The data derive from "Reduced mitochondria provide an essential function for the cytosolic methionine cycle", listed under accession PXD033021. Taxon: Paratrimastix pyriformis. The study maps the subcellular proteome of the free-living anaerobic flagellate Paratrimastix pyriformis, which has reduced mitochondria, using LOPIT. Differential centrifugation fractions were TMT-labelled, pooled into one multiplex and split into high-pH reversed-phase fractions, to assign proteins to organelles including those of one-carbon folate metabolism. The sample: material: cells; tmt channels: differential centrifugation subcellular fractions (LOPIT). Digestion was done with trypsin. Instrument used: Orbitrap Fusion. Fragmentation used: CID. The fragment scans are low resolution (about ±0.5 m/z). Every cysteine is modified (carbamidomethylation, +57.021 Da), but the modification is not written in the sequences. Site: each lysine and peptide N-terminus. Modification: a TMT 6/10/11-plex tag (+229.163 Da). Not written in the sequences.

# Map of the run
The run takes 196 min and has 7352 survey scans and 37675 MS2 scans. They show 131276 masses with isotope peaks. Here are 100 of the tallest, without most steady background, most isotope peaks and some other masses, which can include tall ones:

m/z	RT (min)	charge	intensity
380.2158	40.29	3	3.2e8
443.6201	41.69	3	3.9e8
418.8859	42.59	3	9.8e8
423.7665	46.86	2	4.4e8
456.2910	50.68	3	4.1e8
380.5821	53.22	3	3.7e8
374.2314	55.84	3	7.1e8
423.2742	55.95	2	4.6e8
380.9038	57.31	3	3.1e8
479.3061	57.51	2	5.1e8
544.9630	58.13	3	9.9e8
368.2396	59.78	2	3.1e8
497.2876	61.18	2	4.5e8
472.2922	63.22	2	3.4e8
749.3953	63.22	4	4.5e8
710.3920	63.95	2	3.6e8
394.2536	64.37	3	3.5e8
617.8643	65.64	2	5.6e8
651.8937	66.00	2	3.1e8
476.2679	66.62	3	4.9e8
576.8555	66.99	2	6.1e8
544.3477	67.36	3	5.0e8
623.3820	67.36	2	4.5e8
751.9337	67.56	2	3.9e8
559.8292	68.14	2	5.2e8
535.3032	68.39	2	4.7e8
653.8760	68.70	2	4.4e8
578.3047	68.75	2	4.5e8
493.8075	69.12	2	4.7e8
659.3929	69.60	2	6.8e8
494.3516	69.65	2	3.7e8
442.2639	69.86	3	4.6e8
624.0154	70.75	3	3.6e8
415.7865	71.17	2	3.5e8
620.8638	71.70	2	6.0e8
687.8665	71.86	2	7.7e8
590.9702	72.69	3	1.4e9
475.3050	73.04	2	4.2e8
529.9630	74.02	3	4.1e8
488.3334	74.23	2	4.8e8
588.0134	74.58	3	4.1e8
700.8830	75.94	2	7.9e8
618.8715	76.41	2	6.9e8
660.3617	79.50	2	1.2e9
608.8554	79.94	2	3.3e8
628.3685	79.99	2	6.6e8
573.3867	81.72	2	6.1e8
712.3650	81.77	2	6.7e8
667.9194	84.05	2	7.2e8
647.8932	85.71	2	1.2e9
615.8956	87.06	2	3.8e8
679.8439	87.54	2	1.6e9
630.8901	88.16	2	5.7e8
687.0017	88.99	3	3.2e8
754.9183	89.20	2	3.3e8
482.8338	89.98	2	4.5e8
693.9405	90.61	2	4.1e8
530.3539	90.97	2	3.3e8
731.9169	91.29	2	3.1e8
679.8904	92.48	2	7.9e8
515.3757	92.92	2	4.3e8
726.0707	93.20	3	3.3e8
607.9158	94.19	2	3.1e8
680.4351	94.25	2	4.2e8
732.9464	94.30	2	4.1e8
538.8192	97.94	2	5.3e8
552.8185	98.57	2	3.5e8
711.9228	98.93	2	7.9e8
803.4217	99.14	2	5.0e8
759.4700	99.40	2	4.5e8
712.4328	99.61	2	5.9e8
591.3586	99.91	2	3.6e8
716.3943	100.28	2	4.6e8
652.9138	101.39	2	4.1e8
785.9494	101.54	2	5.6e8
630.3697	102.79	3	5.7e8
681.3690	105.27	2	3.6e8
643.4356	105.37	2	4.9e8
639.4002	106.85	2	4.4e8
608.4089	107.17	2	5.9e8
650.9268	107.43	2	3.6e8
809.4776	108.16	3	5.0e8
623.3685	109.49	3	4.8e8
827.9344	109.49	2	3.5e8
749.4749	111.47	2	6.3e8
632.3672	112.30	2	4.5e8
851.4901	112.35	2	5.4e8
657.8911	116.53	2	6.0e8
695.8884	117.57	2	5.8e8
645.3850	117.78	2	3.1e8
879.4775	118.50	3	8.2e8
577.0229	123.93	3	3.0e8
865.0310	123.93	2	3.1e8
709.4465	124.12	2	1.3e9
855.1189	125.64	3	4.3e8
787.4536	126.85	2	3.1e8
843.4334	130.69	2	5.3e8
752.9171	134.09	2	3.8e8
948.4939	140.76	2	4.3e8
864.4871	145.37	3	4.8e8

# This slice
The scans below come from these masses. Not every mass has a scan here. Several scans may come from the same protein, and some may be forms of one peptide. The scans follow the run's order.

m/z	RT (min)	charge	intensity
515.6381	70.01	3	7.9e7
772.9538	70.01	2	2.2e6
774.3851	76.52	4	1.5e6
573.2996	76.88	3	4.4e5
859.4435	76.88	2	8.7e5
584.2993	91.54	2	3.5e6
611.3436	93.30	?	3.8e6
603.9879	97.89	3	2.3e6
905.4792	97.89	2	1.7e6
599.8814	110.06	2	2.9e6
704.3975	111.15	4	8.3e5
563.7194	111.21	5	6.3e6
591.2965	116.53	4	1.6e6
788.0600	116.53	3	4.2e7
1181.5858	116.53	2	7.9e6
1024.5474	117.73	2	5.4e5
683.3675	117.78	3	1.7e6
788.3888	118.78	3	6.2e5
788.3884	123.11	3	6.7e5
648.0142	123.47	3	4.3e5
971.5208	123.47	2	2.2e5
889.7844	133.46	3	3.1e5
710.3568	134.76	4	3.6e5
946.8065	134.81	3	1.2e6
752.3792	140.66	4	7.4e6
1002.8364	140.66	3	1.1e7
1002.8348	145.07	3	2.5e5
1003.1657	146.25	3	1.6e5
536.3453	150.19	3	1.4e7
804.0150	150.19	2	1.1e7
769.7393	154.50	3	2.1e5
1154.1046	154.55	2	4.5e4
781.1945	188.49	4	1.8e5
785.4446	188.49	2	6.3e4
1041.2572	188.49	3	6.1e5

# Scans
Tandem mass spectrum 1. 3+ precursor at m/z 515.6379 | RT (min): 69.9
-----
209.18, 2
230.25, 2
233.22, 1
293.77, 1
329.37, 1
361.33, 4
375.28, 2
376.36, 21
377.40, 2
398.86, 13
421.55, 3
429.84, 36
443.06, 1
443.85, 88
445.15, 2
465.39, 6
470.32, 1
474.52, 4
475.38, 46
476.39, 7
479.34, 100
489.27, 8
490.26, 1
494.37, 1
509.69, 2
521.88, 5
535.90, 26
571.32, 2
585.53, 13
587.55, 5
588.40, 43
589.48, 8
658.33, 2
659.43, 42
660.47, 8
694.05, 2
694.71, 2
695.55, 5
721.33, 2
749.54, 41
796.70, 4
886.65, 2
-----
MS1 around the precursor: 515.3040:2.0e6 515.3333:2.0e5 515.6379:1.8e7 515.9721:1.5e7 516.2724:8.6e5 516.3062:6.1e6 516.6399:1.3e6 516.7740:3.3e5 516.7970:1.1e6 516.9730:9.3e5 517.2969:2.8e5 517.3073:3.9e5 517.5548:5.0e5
Interpreted peaks:
mz,ion
375.28,b4++
376.36,y1+
377.40,y1+ isotope
398.86,y5++
443.85,b5++
475.38,y2+
476.39,y2+ isotope
479.34,b6++
489.27,b2+
490.26,b2+ isotope
535.90,b7++
585.53,b8++
588.40,y3+
589.48,y3+ isotope
659.43,y4+
660.47,y4+ isotope
749.54,b4+
796.70,y5+
Best match: VCPYHAIVK [confident]
Protein: Fe-hydrogenase (PAPYR_6388, A0ABQ8UFD4)

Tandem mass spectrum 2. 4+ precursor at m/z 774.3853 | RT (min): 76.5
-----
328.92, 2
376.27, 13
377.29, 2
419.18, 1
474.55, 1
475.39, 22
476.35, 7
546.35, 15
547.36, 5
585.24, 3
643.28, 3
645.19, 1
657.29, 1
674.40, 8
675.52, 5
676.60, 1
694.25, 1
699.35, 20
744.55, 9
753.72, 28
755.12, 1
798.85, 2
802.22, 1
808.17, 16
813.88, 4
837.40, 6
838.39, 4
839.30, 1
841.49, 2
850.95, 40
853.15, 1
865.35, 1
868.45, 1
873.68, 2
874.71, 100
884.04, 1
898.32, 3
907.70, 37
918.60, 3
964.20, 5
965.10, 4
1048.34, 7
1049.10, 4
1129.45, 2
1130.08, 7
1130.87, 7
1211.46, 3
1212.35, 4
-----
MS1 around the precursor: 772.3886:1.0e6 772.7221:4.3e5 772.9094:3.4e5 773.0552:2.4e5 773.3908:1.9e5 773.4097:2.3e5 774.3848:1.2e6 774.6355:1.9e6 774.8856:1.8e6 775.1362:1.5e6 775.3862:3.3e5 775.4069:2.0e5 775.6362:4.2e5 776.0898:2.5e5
Interpreted peaks:
mz,ion
376.27,y1+
377.29,y1+ isotope
475.39,y2+
476.35,y2+ isotope
546.35,y3+
547.36,y3+ isotope
674.40,y4+
675.52,y4+ isotope
699.35,b16+++
753.72,b17+++
808.17,b18+++
837.40,y5+
838.39,y5+ isotope
964.20,b14++
1129.45,b17++
Best match: VVEHHEPLM(ox)TTSCCPAYYQAVK [confident]
Protein: Fe-hydrogenase (PAPYR_6388, A0ABQ8UFD4)

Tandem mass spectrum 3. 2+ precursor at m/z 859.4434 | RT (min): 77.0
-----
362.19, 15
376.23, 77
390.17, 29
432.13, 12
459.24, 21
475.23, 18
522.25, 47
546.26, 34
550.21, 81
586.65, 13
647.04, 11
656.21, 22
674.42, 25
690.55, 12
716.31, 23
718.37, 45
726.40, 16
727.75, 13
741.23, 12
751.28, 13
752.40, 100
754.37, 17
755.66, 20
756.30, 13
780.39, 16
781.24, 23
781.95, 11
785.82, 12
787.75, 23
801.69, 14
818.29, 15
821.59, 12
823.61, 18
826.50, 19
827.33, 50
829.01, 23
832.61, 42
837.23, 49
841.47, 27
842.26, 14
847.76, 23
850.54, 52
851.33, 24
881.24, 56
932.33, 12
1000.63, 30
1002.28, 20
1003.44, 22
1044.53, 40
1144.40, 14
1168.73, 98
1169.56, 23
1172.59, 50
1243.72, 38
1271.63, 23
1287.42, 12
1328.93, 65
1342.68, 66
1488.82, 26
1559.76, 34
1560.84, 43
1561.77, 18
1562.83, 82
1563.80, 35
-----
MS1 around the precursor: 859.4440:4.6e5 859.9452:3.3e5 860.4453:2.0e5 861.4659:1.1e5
Compared with scan 2, the neutral mass is about 1376.64 Da lighter. Recurring here: scan 2's y1+, y2+, y3+, y4+ and y5+.
Interpreted peaks:
mz,ion
362.19,a1+
376.23,y1+
390.17,b1+
475.23,y2+
522.25,a2+
546.26,y3+
550.21,b2+
674.42,y4+
718.37,b4+
837.23,y5+
850.54,precursor-H2O++
881.24,b5+
1000.63,y6+
1044.53,b6+
1168.73,y8+
1169.56,y8+ isotope
1172.59,b7+
1243.72,b8+
1328.93,y9+
1342.68,b9+
Best match: CCPAYYQAVK [confident]
Protein: Fe-hydrogenase (PAPYR_6388, A0ABQ8UFD4)

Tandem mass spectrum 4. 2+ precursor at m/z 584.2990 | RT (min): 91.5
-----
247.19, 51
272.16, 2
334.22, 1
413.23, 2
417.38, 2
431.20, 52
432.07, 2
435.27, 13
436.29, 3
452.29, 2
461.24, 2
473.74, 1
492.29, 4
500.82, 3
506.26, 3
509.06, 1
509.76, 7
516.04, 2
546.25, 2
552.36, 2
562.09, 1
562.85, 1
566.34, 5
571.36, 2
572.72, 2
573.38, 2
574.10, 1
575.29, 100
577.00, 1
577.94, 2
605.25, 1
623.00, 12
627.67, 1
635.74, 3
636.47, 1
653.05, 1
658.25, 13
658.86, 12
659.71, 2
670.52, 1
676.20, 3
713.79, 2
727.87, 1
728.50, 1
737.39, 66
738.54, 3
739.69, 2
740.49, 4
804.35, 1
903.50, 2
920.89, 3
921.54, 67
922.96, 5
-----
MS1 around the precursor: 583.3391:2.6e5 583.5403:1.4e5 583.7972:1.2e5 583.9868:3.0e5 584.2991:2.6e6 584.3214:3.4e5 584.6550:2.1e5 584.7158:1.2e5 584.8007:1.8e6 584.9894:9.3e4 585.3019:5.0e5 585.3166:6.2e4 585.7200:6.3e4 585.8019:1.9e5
Interpreted peaks:
mz,ion
247.19,y2+
431.20,y4+
432.07,y4+ isotope
492.29,b2+
571.36,y6-H2O+
575.29,precursor-H2O++
658.25,y7-H2O+
676.20,y7+
737.39,b5+
738.54,b5+ isotope
921.54,b7+
Best match: YVSGTPSPM [confident]
Protein: Fe-hydrogenase (PAPYR_6388, A0ABQ8UFD4)

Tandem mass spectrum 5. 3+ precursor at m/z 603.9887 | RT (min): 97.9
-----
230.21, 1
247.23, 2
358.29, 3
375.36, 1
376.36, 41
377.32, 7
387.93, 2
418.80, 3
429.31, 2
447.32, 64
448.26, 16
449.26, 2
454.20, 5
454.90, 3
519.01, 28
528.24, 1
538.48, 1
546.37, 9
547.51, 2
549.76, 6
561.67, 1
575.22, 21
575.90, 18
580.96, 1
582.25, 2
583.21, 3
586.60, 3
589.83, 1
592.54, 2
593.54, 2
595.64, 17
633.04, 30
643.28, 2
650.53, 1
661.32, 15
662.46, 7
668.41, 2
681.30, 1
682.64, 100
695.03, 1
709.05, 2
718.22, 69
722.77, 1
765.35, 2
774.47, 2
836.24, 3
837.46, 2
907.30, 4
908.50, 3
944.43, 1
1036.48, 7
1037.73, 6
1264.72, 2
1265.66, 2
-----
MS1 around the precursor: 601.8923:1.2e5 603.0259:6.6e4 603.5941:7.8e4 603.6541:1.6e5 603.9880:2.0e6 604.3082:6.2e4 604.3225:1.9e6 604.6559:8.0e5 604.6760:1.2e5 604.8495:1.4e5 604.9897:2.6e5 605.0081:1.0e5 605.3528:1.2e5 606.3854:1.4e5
Interpreted peaks:
mz,ion
358.29,y1-H2O+
376.36,y1+
377.32,y1+ isotope
387.93,y5++
418.80,b5++
429.31,y2-H2O+
447.32,y2+
448.26,y2+ isotope
454.20,b6++
519.01,b7++
546.37,y3+
547.51,y3+ isotope
575.22,b8++
633.04,b9++
661.32,y4+
662.46,y4+ isotope
682.64,b10++
718.22,b11++
836.24,b5+
907.30,b6+
1036.48,b7+
Best match: CM(ox)LDAAEIDVAK [confident]
Protein: Fe-hydrogenase (PAPYR_6388, A0ABQ8UFD4)

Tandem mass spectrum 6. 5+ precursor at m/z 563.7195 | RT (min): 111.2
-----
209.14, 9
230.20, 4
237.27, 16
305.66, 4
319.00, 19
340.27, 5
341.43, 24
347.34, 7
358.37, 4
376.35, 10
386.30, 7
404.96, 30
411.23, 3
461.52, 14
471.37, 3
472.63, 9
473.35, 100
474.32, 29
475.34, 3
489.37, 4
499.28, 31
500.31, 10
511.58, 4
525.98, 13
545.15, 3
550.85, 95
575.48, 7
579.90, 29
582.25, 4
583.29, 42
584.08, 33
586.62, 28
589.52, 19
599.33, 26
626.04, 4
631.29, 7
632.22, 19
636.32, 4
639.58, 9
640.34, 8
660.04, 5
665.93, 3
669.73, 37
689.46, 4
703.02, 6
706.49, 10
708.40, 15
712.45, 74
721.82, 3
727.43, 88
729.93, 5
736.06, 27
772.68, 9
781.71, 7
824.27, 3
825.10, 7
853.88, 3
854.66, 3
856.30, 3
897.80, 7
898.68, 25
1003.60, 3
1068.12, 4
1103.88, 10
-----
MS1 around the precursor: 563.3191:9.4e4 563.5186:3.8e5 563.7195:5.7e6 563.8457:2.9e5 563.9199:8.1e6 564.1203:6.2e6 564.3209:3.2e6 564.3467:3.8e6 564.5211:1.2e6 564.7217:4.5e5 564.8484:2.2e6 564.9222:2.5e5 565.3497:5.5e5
Interpreted peaks:
mz,ion
237.27,y2++
319.00,b4++
341.43,y4++
347.34,b5++
376.35,y1+
386.30,b2+
404.96,b6++
461.52,b7++
471.37,a3+
473.35,y2+
474.32,y2+ isotope
499.28,b3+
500.31,b3+ isotope
525.98,b8++
550.85,y12+++
583.29,b9++
599.33,b14+++
632.22,y14+++
636.32,b4+
689.46,b11++
708.40,y16+++
712.45,b17+++
727.43,y17+++
736.06,b18+++
Best match: GVIHGDLEDIVNRFPIEAHPK [confident]
Protein: Fe-hydrogenase (PAPYR_6388, A0ABQ8UFD4)

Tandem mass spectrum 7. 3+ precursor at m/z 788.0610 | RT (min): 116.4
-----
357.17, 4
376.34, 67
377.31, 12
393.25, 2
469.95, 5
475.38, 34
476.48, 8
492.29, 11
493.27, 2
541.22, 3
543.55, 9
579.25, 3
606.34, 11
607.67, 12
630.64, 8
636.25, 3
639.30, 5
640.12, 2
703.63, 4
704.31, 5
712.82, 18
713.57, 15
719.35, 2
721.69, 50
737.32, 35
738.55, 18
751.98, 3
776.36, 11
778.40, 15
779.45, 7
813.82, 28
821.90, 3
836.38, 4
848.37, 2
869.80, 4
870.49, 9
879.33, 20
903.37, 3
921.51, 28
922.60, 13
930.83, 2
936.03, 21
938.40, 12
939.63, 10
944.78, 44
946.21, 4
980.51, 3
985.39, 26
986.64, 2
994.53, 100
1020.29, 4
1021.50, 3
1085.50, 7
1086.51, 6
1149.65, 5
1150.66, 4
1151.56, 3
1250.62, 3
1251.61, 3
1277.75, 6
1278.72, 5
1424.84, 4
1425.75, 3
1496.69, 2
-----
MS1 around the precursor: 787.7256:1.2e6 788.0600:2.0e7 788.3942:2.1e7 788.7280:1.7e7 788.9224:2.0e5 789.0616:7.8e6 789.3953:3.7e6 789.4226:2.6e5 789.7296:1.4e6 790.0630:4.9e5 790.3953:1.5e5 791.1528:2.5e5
Against scan 4, this peptide measures about 1194.58 Da heavier. The peaks in common include scan 4's b2+, b5+ and b7+.
Interpreted peaks:
mz,ion
376.34,y1+
377.31,y1+ isotope
393.25,b1+
475.38,y2+
476.48,y2+ isotope
492.29,b2+
493.27,b2+ isotope
543.55,y7++
579.25,b3+
606.34,y3+
607.67,y8++
636.25,b4+
639.30,b10++
719.35,b5-H2O+
721.69,y10++
737.32,b5+
778.40,y5+
779.45,y5+ isotope
813.82,y12++
879.33,b14++
921.51,b7+
922.60,b7+ isotope
936.03,y15++
938.40,y6+
944.78,b15++
1085.50,y7+
1149.65,b9+
1150.66,b9+ isotope
1277.75,b10+
1278.72,b10+ isotope
1424.84,b11+
1425.75,b11+ isotope
Best match: YVSGTPSPMQFCGDMVK [confident]
Protein: Fe-hydrogenase (PAPYR_6388, A0ABQ8UFD4)

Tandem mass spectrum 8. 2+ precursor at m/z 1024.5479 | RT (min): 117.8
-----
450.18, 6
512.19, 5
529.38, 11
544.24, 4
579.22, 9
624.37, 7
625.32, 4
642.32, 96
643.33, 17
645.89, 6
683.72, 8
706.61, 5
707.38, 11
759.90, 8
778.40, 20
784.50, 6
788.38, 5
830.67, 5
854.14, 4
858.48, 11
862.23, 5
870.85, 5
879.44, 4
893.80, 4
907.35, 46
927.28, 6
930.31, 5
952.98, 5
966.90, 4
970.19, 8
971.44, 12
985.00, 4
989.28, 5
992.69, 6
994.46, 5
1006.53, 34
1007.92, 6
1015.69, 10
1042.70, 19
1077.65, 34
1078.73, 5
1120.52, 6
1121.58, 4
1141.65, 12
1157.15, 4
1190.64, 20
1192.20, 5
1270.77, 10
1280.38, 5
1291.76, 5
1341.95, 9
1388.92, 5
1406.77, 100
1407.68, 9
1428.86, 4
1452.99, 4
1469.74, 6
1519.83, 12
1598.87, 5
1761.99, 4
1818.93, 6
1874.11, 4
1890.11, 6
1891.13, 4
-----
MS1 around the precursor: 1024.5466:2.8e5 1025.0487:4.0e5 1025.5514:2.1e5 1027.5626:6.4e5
Interpreted peaks:
mz,ion
450.18,b2+
529.38,y5+
579.22,b3+
624.37,y6-H2O+
642.32,y6+
643.33,y6+ isotope
707.38,b4+
778.40,b5+
858.48,y8+
879.44,a6+
907.35,b6+
971.44,y9+
1006.53,b7+
1015.69,precursor-H2O++
1042.70,y10+
1077.65,b8+
1078.73,b8+ isotope
1141.65,y11+
1190.64,b9+
1270.77,y12+
1291.76,b10+
1341.95,y13+
1406.77,b11+
1407.68,b11+ isotope
1469.74,y14+
1519.83,b12+
1761.99,y16+
1874.11,b16+
Best match: GYEQAEVAITDLPSGIR [confident]
Protein: CUB domain-containing protein (PAPYR_7795, A0ABQ8UC56)

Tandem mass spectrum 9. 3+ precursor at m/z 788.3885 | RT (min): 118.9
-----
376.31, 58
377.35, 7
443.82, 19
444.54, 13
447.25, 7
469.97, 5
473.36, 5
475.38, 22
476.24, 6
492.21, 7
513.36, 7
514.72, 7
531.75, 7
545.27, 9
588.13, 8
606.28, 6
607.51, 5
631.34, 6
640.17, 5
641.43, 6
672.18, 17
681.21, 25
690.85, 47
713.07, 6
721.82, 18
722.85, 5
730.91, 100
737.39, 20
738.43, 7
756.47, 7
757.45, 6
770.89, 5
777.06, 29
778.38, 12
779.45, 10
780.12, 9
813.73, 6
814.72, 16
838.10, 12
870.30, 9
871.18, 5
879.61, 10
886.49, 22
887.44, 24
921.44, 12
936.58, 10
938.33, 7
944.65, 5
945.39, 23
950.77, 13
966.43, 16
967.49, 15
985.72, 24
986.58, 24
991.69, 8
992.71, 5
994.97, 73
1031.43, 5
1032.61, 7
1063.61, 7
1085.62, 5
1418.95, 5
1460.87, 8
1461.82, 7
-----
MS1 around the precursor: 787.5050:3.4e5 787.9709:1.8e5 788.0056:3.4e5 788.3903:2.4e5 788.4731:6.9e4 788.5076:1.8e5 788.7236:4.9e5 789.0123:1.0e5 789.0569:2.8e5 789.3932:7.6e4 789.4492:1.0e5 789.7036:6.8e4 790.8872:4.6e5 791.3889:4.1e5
Against scan 7, the neutral mass is about 0.98 Da heavier. The peaks in common include scan 7's b14++, y1+, y2+, y3+, y5+, y6+, y7+ and y10++.
Interpreted peaks:
mz,ion
376.31,y1+
377.35,y1+ isotope
475.38,y2+
476.24,y2+ isotope
492.21,b2+
606.28,y3+
721.82,y10++
737.39,b5+
738.43,b5+ isotope
756.47,y11-H2O++
778.38,y5+
870.30,b14-H2O++
879.61,b14++
921.44,b7+ or y6-NH3+
936.58,y15++
938.33,y6+
945.39,b15++
985.72,b16-H2O++ or y16++
1085.62,y7+
Best match: YVSGTPSPMQ(deam)FCGDMVK [fairly confident]
Protein: Fe-hydrogenase (PAPYR_6388, A0ABQ8UFD4)

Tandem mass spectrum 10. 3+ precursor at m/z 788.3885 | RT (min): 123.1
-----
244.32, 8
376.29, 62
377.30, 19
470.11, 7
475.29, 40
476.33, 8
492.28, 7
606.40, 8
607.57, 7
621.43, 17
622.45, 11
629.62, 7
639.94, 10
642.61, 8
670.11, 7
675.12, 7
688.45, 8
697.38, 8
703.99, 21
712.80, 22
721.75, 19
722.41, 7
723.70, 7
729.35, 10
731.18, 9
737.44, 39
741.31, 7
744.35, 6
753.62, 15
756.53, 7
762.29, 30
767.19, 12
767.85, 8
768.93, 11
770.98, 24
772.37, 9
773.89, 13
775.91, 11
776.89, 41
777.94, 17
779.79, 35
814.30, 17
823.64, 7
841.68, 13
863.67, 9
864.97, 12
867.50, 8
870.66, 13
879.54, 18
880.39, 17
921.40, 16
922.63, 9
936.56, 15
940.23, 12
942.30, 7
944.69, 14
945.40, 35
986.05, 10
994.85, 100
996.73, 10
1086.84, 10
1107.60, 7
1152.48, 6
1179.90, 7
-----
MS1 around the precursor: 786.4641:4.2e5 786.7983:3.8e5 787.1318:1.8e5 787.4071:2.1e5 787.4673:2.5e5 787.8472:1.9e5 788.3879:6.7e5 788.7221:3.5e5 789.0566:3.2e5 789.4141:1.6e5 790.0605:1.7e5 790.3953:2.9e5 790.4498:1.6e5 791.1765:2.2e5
Interpreted peaks: nothing assigned
Best match: not identified

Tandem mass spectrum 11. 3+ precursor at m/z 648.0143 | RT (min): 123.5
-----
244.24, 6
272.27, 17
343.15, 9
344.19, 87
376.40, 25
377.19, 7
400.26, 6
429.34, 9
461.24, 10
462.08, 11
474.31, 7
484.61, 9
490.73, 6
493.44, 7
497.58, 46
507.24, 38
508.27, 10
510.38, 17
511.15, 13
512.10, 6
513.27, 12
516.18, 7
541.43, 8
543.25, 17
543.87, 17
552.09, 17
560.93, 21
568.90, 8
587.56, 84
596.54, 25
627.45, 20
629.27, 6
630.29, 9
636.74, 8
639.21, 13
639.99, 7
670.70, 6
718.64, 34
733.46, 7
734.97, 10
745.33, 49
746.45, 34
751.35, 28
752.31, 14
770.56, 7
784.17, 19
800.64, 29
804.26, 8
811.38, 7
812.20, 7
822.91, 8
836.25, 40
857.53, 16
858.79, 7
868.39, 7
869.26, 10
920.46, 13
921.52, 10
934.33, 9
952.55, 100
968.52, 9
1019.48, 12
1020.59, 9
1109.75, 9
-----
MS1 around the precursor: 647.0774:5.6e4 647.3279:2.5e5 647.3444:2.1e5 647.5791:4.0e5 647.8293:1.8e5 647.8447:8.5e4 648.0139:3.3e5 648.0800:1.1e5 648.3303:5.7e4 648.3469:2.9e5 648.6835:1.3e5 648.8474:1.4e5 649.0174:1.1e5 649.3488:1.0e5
Interpreted peaks:
mz,ion
376.40,y1+ or y4++
461.24,b6++
462.08,y6++
507.24,y2+
508.27,y2+ isotope
510.38,b7++
541.43,b3-H2O+
560.93,b8++
587.56,b9-H2O++
596.54,b9++
718.64,b11++
733.46,y4-H2O+
751.35,y4+
752.31,y4+ isotope
784.17,b12++
920.46,b6+
1019.48,b7+
1020.59,b7+ isotope
Best match: DTIDFVVTAN(deam)EMK [fairly confident]
Protein: Fe-hydrogenase (PAPYR_6388, A0ABQ8UFD4)

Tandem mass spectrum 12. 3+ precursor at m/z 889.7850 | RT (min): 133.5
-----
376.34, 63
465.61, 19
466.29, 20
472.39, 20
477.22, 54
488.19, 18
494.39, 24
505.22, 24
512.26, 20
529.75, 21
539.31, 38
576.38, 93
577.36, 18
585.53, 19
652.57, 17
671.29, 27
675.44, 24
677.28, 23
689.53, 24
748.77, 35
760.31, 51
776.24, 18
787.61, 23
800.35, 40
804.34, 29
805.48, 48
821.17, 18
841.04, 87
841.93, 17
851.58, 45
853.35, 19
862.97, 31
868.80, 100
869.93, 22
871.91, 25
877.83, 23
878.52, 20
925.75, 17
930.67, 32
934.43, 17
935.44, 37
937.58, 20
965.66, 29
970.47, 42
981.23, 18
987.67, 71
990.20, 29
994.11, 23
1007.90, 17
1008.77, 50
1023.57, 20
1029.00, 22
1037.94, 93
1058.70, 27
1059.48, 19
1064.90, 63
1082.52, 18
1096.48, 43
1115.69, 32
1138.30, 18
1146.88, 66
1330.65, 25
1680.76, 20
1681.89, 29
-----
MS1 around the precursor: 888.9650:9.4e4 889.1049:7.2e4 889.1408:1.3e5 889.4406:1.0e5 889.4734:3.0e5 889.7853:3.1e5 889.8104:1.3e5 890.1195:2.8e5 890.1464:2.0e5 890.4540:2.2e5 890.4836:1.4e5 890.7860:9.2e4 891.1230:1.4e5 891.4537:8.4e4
Interpreted peaks:
mz,ion
376.34,y1+
477.22,y2+
494.39,y8++
576.38,y3+
577.36,y3+ isotope
585.53,b3+
689.53,y4+
748.77,b11++
787.61,b5+
805.48,b12++
841.04,b13++
930.67,y7+
937.58,b16-H2O++
981.23,b17-H2O++
987.67,y8+
990.20,b17++
1058.70,y9+
1096.48,b19++
1146.88,b20++
1680.76,b13+
Best match: LLEAMCCDGGCIAGPGSIVTK [confident]
Protein: Fe-hydrogenase (PAPYR_6388, A0ABQ8UFD4)

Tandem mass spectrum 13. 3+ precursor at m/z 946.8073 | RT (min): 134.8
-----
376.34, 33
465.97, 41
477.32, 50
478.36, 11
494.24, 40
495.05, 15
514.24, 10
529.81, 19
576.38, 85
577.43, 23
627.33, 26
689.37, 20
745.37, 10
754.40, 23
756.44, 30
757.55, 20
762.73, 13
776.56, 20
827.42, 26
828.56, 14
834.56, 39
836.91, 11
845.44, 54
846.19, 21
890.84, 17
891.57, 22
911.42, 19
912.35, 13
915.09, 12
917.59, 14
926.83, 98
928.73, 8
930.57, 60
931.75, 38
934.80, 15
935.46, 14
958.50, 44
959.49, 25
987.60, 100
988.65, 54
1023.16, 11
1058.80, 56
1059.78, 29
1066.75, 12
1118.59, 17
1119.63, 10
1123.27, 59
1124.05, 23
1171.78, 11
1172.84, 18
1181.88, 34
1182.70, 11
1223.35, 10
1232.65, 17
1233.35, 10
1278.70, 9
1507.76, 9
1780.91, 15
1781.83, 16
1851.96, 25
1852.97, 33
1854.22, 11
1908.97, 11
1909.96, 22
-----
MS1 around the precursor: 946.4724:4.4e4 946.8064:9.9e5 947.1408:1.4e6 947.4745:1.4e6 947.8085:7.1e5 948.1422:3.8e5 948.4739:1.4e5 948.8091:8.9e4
Against scan 12, the neutral mass is about 171.07 Da heavier. Shared peaks include that scan's y1+, y2+, y3+, y4+, y7+, y8+, y8++ and y9+. Moved by the same mass, divided by the ion's charge: scan 12's b3+ to 756.44 (b5+ here), b5+ to 958.50 (b7+ here), b11++ to 834.56 (b13++ here), b12++ to 890.84 (b14++ here), b13++ to 926.83 (b15++ here).
Interpreted peaks:
mz,ion
376.34,y1+
465.97,y7++
477.32,y2+
478.36,y2+ isotope
494.24,y8++
514.24,b3+
529.81,y9++
576.38,y3+
577.43,y3+ isotope
627.33,b4+
689.37,y4+
745.37,b12-H2O++
754.40,b12++
756.44,b5+
776.56,y5+
827.42,b6+
828.56,b6+ isotope
834.56,b13++
890.84,b14++
917.59,b15-H2O++
926.83,b15++
930.57,y7+
931.75,y7+ isotope
958.50,b7+
959.49,b7+ isotope
987.60,y8+
988.65,y8+ isotope
1023.16,b18-H2O++
1058.80,y9+
1059.78,y9+ isotope
1066.75,b19-H2O++
1118.59,b8+
1119.63,b8+ isotope
1123.27,b20-H2O++
1171.78,y10+
1181.88,b21++
1223.35,b22-H2O++
1278.70,b9+
1507.76,b12+
1780.91,b14+
1781.83,b14+ isotope
1908.97,b16+
Best match: GNLLEAMCCDGGCIAGPGSIVTK [confident]
Protein: Fe-hydrogenase (PAPYR_6388, A0ABQ8UFD4)

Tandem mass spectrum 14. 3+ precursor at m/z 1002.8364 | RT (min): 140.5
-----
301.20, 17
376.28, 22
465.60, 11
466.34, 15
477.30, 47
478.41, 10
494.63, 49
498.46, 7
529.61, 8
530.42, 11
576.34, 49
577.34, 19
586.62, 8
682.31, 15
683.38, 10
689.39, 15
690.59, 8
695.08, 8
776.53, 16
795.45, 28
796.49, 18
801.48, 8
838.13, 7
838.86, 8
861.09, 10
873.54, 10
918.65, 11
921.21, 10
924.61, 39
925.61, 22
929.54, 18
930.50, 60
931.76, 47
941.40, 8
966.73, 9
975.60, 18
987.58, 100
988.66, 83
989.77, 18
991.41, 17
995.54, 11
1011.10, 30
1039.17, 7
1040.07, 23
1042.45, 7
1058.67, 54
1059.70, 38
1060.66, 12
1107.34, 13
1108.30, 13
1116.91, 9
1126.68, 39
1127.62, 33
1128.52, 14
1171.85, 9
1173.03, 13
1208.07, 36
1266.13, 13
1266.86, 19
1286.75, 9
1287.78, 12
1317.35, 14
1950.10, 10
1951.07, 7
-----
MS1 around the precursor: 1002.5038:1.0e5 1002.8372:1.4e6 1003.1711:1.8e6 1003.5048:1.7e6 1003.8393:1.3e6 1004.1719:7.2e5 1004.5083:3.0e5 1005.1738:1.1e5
Against scan 13, the neutral mass is about 168.09 Da heavier. The peaks in common include that scan's y4+, y5+, y7+, y8+, y8++, y9+, y9++ and y10+. Shifted by that mass: scan 13's b3+ to 682.31 (b5+ here), b4+ to 795.45 (b6+ here), b5+ to 924.61 (b7+ here), b6+ to 995.54 (b8+ here), b7+ to 1126.68 (b9+ here).
Interpreted peaks:
mz,ion
301.20,b1+
376.28,y1+
477.30,y2+
478.41,y2+ isotope
494.63,y8++
498.46,b8++
529.61,y9++
576.34,y3+
577.34,y3+ isotope
586.62,y10++
682.31,b5+
689.39,y4+
690.59,y4+ isotope
695.08,y12++
776.53,y5+
795.45,b6+
796.49,b6+ isotope
838.86,b14++
861.09,y15++
918.65,b15++
924.61,b7+
925.61,b7+ isotope
930.50,y7+
941.40,y16++
987.58,y8+
995.54,b8+
1039.17,b18++
1042.45,y18++
1058.67,y9+
1059.70,y9+ isotope
1126.68,b9+
1127.62,b9+ isotope
1171.85,y10+
1286.75,b10+
Best match: APGNLLEAMCCDGGCIAGPGSIVTK [confident]
Protein: Fe-hydrogenase (PAPYR_6388, A0ABQ8UFD4)

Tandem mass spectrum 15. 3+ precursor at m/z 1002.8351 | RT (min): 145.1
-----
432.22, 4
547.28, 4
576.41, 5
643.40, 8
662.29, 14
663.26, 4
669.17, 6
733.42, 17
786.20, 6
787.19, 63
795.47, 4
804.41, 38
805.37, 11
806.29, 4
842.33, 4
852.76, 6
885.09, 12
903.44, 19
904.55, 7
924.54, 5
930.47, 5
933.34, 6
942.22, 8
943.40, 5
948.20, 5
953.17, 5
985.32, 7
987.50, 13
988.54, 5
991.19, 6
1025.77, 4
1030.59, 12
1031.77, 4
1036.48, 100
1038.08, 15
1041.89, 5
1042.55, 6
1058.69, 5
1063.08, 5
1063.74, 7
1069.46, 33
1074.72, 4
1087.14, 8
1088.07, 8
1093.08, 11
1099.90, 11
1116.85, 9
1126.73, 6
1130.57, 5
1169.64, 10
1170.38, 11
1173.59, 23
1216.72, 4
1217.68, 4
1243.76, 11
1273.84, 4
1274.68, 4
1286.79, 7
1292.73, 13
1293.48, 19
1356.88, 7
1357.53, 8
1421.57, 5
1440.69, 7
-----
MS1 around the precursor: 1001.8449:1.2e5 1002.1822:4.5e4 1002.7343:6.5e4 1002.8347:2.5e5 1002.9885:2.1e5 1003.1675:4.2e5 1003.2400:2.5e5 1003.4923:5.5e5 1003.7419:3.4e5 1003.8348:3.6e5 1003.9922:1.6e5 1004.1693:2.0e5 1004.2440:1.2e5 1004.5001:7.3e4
Same precursor as scan 14, but 5 min later. The peaks in common include that scan's b6+, b7+, b9+, b10+, y3+, y7+, y8+ and y9+.
Interpreted peaks:
mz,ion
576.41,y3+
795.47,b6+
924.54,b7+
930.47,y7+
987.50,y8+
988.54,y8+ isotope
1058.69,y9+
1126.73,b9+
1286.79,b10+
Best match: APGNLLEAMCCDGGCIAGPGSIVTK [fairly confident]
Protein: Fe-hydrogenase (PAPYR_6388, A0ABQ8UFD4)

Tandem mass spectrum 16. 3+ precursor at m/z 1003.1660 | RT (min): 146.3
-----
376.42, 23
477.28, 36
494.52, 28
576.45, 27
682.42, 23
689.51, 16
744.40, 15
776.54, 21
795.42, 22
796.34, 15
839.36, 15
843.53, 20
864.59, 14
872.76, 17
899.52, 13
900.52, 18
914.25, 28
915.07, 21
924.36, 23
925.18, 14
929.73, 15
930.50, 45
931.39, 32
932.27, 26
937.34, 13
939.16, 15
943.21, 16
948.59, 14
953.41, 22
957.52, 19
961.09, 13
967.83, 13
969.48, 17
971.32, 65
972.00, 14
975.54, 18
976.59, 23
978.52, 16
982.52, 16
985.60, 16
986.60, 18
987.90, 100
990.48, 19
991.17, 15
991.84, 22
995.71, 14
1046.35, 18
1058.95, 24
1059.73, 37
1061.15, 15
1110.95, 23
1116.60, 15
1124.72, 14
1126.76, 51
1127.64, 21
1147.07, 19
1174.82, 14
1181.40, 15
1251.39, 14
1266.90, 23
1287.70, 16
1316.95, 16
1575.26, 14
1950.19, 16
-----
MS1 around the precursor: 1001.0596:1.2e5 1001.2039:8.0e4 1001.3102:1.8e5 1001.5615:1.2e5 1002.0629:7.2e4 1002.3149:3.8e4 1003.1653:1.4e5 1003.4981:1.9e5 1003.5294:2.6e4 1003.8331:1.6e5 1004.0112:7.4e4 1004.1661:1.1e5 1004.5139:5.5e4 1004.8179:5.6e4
Interpreted peaks: nothing assigned
Best match: unidentified

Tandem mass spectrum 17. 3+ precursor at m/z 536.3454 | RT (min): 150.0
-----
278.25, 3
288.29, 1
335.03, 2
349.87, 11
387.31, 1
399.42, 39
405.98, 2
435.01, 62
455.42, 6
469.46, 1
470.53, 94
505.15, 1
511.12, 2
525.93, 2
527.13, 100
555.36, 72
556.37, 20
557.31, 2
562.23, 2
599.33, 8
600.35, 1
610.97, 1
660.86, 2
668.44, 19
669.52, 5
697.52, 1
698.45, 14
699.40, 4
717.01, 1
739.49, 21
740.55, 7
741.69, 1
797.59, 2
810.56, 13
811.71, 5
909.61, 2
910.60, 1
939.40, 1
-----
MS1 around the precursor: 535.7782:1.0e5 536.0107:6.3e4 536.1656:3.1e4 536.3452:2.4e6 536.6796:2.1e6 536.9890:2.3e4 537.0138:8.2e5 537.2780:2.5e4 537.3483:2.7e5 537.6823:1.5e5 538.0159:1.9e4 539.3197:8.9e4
Interpreted peaks:
mz,ion
278.25,y5++
349.87,b6++
399.42,b7++
405.98,y8++
435.01,b8++
455.42,y9++
470.53,b9++
527.13,b10++
555.36,y5+
556.37,y5+ isotope
599.33,b5+
600.35,b5+ isotope
668.44,y6+
669.52,y6+ isotope
698.45,b6+
699.40,b6+ isotope
739.49,y7+
740.55,y7+ isotope
797.59,b7+
810.56,y8+
811.71,y8+ isotope
909.61,y9+
910.60,y9+ isotope
Best match: GVAAAVVAALPAVLR [confident]
Protein: Fe-hydrogenase (PAPYR_6388, A0ABQ8UFD4)

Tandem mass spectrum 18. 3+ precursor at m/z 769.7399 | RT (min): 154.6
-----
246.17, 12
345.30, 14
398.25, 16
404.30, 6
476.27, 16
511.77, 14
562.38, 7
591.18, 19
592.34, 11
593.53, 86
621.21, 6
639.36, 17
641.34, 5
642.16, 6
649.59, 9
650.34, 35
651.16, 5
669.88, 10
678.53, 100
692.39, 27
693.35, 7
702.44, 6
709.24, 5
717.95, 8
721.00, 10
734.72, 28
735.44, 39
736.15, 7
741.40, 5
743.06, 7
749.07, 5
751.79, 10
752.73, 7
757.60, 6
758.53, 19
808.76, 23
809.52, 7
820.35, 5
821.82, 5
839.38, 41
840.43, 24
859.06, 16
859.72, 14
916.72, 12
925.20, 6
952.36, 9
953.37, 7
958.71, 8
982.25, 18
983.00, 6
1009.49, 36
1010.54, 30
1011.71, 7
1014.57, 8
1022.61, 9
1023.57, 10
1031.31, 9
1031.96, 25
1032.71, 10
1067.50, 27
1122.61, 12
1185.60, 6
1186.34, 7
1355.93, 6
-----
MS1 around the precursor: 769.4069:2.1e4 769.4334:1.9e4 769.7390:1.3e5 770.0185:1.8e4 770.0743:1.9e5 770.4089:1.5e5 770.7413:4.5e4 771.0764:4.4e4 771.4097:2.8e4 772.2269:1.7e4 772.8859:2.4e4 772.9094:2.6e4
Interpreted peaks:
mz,ion
246.17,y2+
345.30,y3+
398.25,b2+
476.27,y4+
511.77,b9++
591.18,y5+
593.53,b10++
639.36,b5+
650.34,b11++
678.53,b12++
692.39,y6+
693.35,y6+ isotope
734.72,b13++
808.76,b14++
839.38,y7+
840.43,y7+ isotope
859.06,b15++
916.72,b16++
952.36,y8+
982.25,b17++ or y19-H2O++
1009.49,y9+
1022.61,b9+ or b18-H2O++
1031.96,b18++
1067.50,b19++
1122.61,y10+
1185.60,b10+
Best match: PAGPSPASQYLGIFTDMVAR [confident]
Protein: Uncharacterized protein (PAPYR_165, A0ABQ8UV15)

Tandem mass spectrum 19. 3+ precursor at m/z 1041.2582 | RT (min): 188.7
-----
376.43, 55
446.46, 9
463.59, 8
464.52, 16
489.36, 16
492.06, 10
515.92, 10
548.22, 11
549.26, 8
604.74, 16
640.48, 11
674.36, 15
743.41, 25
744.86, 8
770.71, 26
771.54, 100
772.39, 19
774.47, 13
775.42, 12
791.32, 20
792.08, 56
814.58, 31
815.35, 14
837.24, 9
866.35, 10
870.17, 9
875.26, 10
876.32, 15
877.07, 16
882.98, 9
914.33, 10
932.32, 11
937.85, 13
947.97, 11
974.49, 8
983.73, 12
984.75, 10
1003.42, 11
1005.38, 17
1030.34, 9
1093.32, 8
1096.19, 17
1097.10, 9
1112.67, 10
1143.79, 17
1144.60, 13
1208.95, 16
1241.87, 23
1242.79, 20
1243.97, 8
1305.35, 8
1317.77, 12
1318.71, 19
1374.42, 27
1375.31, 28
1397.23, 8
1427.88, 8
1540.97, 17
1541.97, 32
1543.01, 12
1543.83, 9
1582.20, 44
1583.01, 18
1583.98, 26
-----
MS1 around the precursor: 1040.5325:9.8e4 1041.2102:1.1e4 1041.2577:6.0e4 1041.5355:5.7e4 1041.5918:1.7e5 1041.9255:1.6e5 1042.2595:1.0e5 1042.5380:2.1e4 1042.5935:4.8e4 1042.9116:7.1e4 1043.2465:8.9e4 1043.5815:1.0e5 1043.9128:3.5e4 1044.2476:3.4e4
Interpreted peaks:
mz,ion
376.43,y1+
489.36,y2+
674.36,y4+
814.58,b6+
932.32,b17-H2O++
1112.67,y7+
1208.95,b10+
1241.87,y8+
1242.79,y8+ isotope
1397.23,y24++
1427.88,y10+
1540.97,b13+
1582.20,y12+
1583.01,y12+ isotope
Best match: VVAMIAPAILANFPGSVEQFYNALK [confident]
Protein: Fe-hydrogenase (PAPYR_6388, A0ABQ8UFD4)

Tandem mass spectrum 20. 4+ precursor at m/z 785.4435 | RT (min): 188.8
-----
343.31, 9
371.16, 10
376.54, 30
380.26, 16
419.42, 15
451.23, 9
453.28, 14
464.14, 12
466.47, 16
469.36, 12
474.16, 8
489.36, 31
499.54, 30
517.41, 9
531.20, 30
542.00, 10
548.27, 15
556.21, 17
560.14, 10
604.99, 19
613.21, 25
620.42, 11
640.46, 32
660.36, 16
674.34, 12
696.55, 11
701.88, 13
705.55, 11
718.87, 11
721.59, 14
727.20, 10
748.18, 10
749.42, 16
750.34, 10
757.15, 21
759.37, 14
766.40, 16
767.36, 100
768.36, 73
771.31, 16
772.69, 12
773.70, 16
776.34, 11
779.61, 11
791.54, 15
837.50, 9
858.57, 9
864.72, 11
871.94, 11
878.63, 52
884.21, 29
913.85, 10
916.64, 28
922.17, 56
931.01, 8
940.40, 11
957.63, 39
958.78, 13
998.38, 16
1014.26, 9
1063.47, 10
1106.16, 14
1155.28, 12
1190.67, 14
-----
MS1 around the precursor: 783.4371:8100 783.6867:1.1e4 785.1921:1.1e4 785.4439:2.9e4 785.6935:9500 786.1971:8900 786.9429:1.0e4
Interpreted peaks:
mz,ion
376.54,y1+
489.36,y2+
499.54,b3+
674.34,y4+
705.55,b12++
759.37,b5+
791.54,y12++
837.50,y5+
922.17,y14++
957.63,y15++
1106.16,y18++
Best match: VVAM(ox)IAPAILANFPGSVEQFYNALK selected as M+1 [confident]
Protein: Fe-hydrogenase (PAPYR_6388, A0ABQ8UFD4)

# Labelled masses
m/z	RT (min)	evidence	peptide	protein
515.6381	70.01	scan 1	VCPYHAIVK	Fe-hydrogenase (A0ABQ8UFD4)
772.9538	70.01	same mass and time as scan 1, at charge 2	VCPYHAIVK	Fe-hydrogenase (A0ABQ8UFD4)
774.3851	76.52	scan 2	VVEHHEPLM(ox)TTSCCPAYYQAVK	Fe-hydrogenase (A0ABQ8UFD4)
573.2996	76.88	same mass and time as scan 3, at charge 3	CCPAYYQAVK	Fe-hydrogenase (A0ABQ8UFD4)
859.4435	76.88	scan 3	CCPAYYQAVK	Fe-hydrogenase (A0ABQ8UFD4)
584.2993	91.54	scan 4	YVSGTPSPM	Fe-hydrogenase (A0ABQ8UFD4)
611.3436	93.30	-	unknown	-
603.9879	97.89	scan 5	CM(ox)LDAAEIDVAK	Fe-hydrogenase (A0ABQ8UFD4)
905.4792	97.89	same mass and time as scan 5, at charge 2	CM(ox)LDAAEIDVAK	Fe-hydrogenase (A0ABQ8UFD4)
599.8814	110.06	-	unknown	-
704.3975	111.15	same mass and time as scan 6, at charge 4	GVIHGDLEDIVNRFPIEAHPK	Fe-hydrogenase (A0ABQ8UFD4)
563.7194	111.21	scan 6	GVIHGDLEDIVNRFPIEAHPK	Fe-hydrogenase (A0ABQ8UFD4)
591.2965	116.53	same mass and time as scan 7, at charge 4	YVSGTPSPMQFCGDMVK	Fe-hydrogenase (A0ABQ8UFD4)
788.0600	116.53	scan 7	YVSGTPSPMQFCGDMVK	Fe-hydrogenase (A0ABQ8UFD4)
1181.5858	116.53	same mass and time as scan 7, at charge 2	YVSGTPSPMQFCGDMVK	Fe-hydrogenase (A0ABQ8UFD4)
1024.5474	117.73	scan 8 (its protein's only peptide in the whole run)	GYEQAEVAITDLPSGIR	CUB domain-containing protein (A0ABQ8UC56) (rests on one peptide)
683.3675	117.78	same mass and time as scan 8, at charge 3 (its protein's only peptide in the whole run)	GYEQAEVAITDLPSGIR	CUB domain-containing protein (A0ABQ8UC56) (rests on one peptide)
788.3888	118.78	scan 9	YVSGTPSPMQ(deam)FCGDMVK	Fe-hydrogenase (A0ABQ8UFD4)
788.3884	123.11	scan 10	unknown	-
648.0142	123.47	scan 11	DTIDFVVTAN(deam)EMK	Fe-hydrogenase (A0ABQ8UFD4)
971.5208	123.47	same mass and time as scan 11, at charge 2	DTIDFVVTAN(deam)EMK	Fe-hydrogenase (A0ABQ8UFD4)
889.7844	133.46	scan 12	LLEAMCCDGGCIAGPGSIVTK	Fe-hydrogenase (A0ABQ8UFD4)
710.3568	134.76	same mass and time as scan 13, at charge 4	GNLLEAMCCDGGCIAGPGSIVTK	Fe-hydrogenase (A0ABQ8UFD4)
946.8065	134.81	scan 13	GNLLEAMCCDGGCIAGPGSIVTK	Fe-hydrogenase (A0ABQ8UFD4)
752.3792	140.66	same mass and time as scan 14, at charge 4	APGNLLEAMCCDGGCIAGPGSIVTK	Fe-hydrogenase (A0ABQ8UFD4)
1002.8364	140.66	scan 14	APGNLLEAMCCDGGCIAGPGSIVTK	Fe-hydrogenase (A0ABQ8UFD4)
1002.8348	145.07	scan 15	APGNLLEAMCCDGGCIAGPGSIVTK	Fe-hydrogenase (A0ABQ8UFD4)
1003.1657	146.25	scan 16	unknown	-
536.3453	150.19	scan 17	GVAAAVVAALPAVLR	Fe-hydrogenase (A0ABQ8UFD4)
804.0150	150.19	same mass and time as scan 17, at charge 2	GVAAAVVAALPAVLR	Fe-hydrogenase (A0ABQ8UFD4)
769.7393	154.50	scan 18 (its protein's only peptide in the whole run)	PAGPSPASQYLGIFTDMVAR	Uncharacterized protein (A0ABQ8UV15) (rests on one peptide)
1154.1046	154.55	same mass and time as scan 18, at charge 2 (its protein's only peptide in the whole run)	PAGPSPASQYLGIFTDMVAR	Uncharacterized protein (A0ABQ8UV15) (rests on one peptide)
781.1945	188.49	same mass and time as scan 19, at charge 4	VVAMIAPAILANFPGSVEQFYNALK	Fe-hydrogenase (A0ABQ8UFD4)
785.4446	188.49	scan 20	VVAM(ox)IAPAILANFPGSVEQFYNALK selected as M+1	Fe-hydrogenase (A0ABQ8UFD4)
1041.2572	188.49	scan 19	VVAMIAPAILANFPGSVEQFYNALK	Fe-hydrogenase (A0ABQ8UFD4)

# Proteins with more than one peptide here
- Scans 1, 2, 3, 4, 5, 6, 7, 9, 11, 12, 13, 14, 15, 17, 19 and 20: 13 peptides of Fe-hydrogenase (PAPYR_6388, A0ABQ8UFD4). These scans cover residues 42-62, 181-189, 252-276, 305-326, 335-351, 377-401, 428-442 and 525-549 of its 626 residues.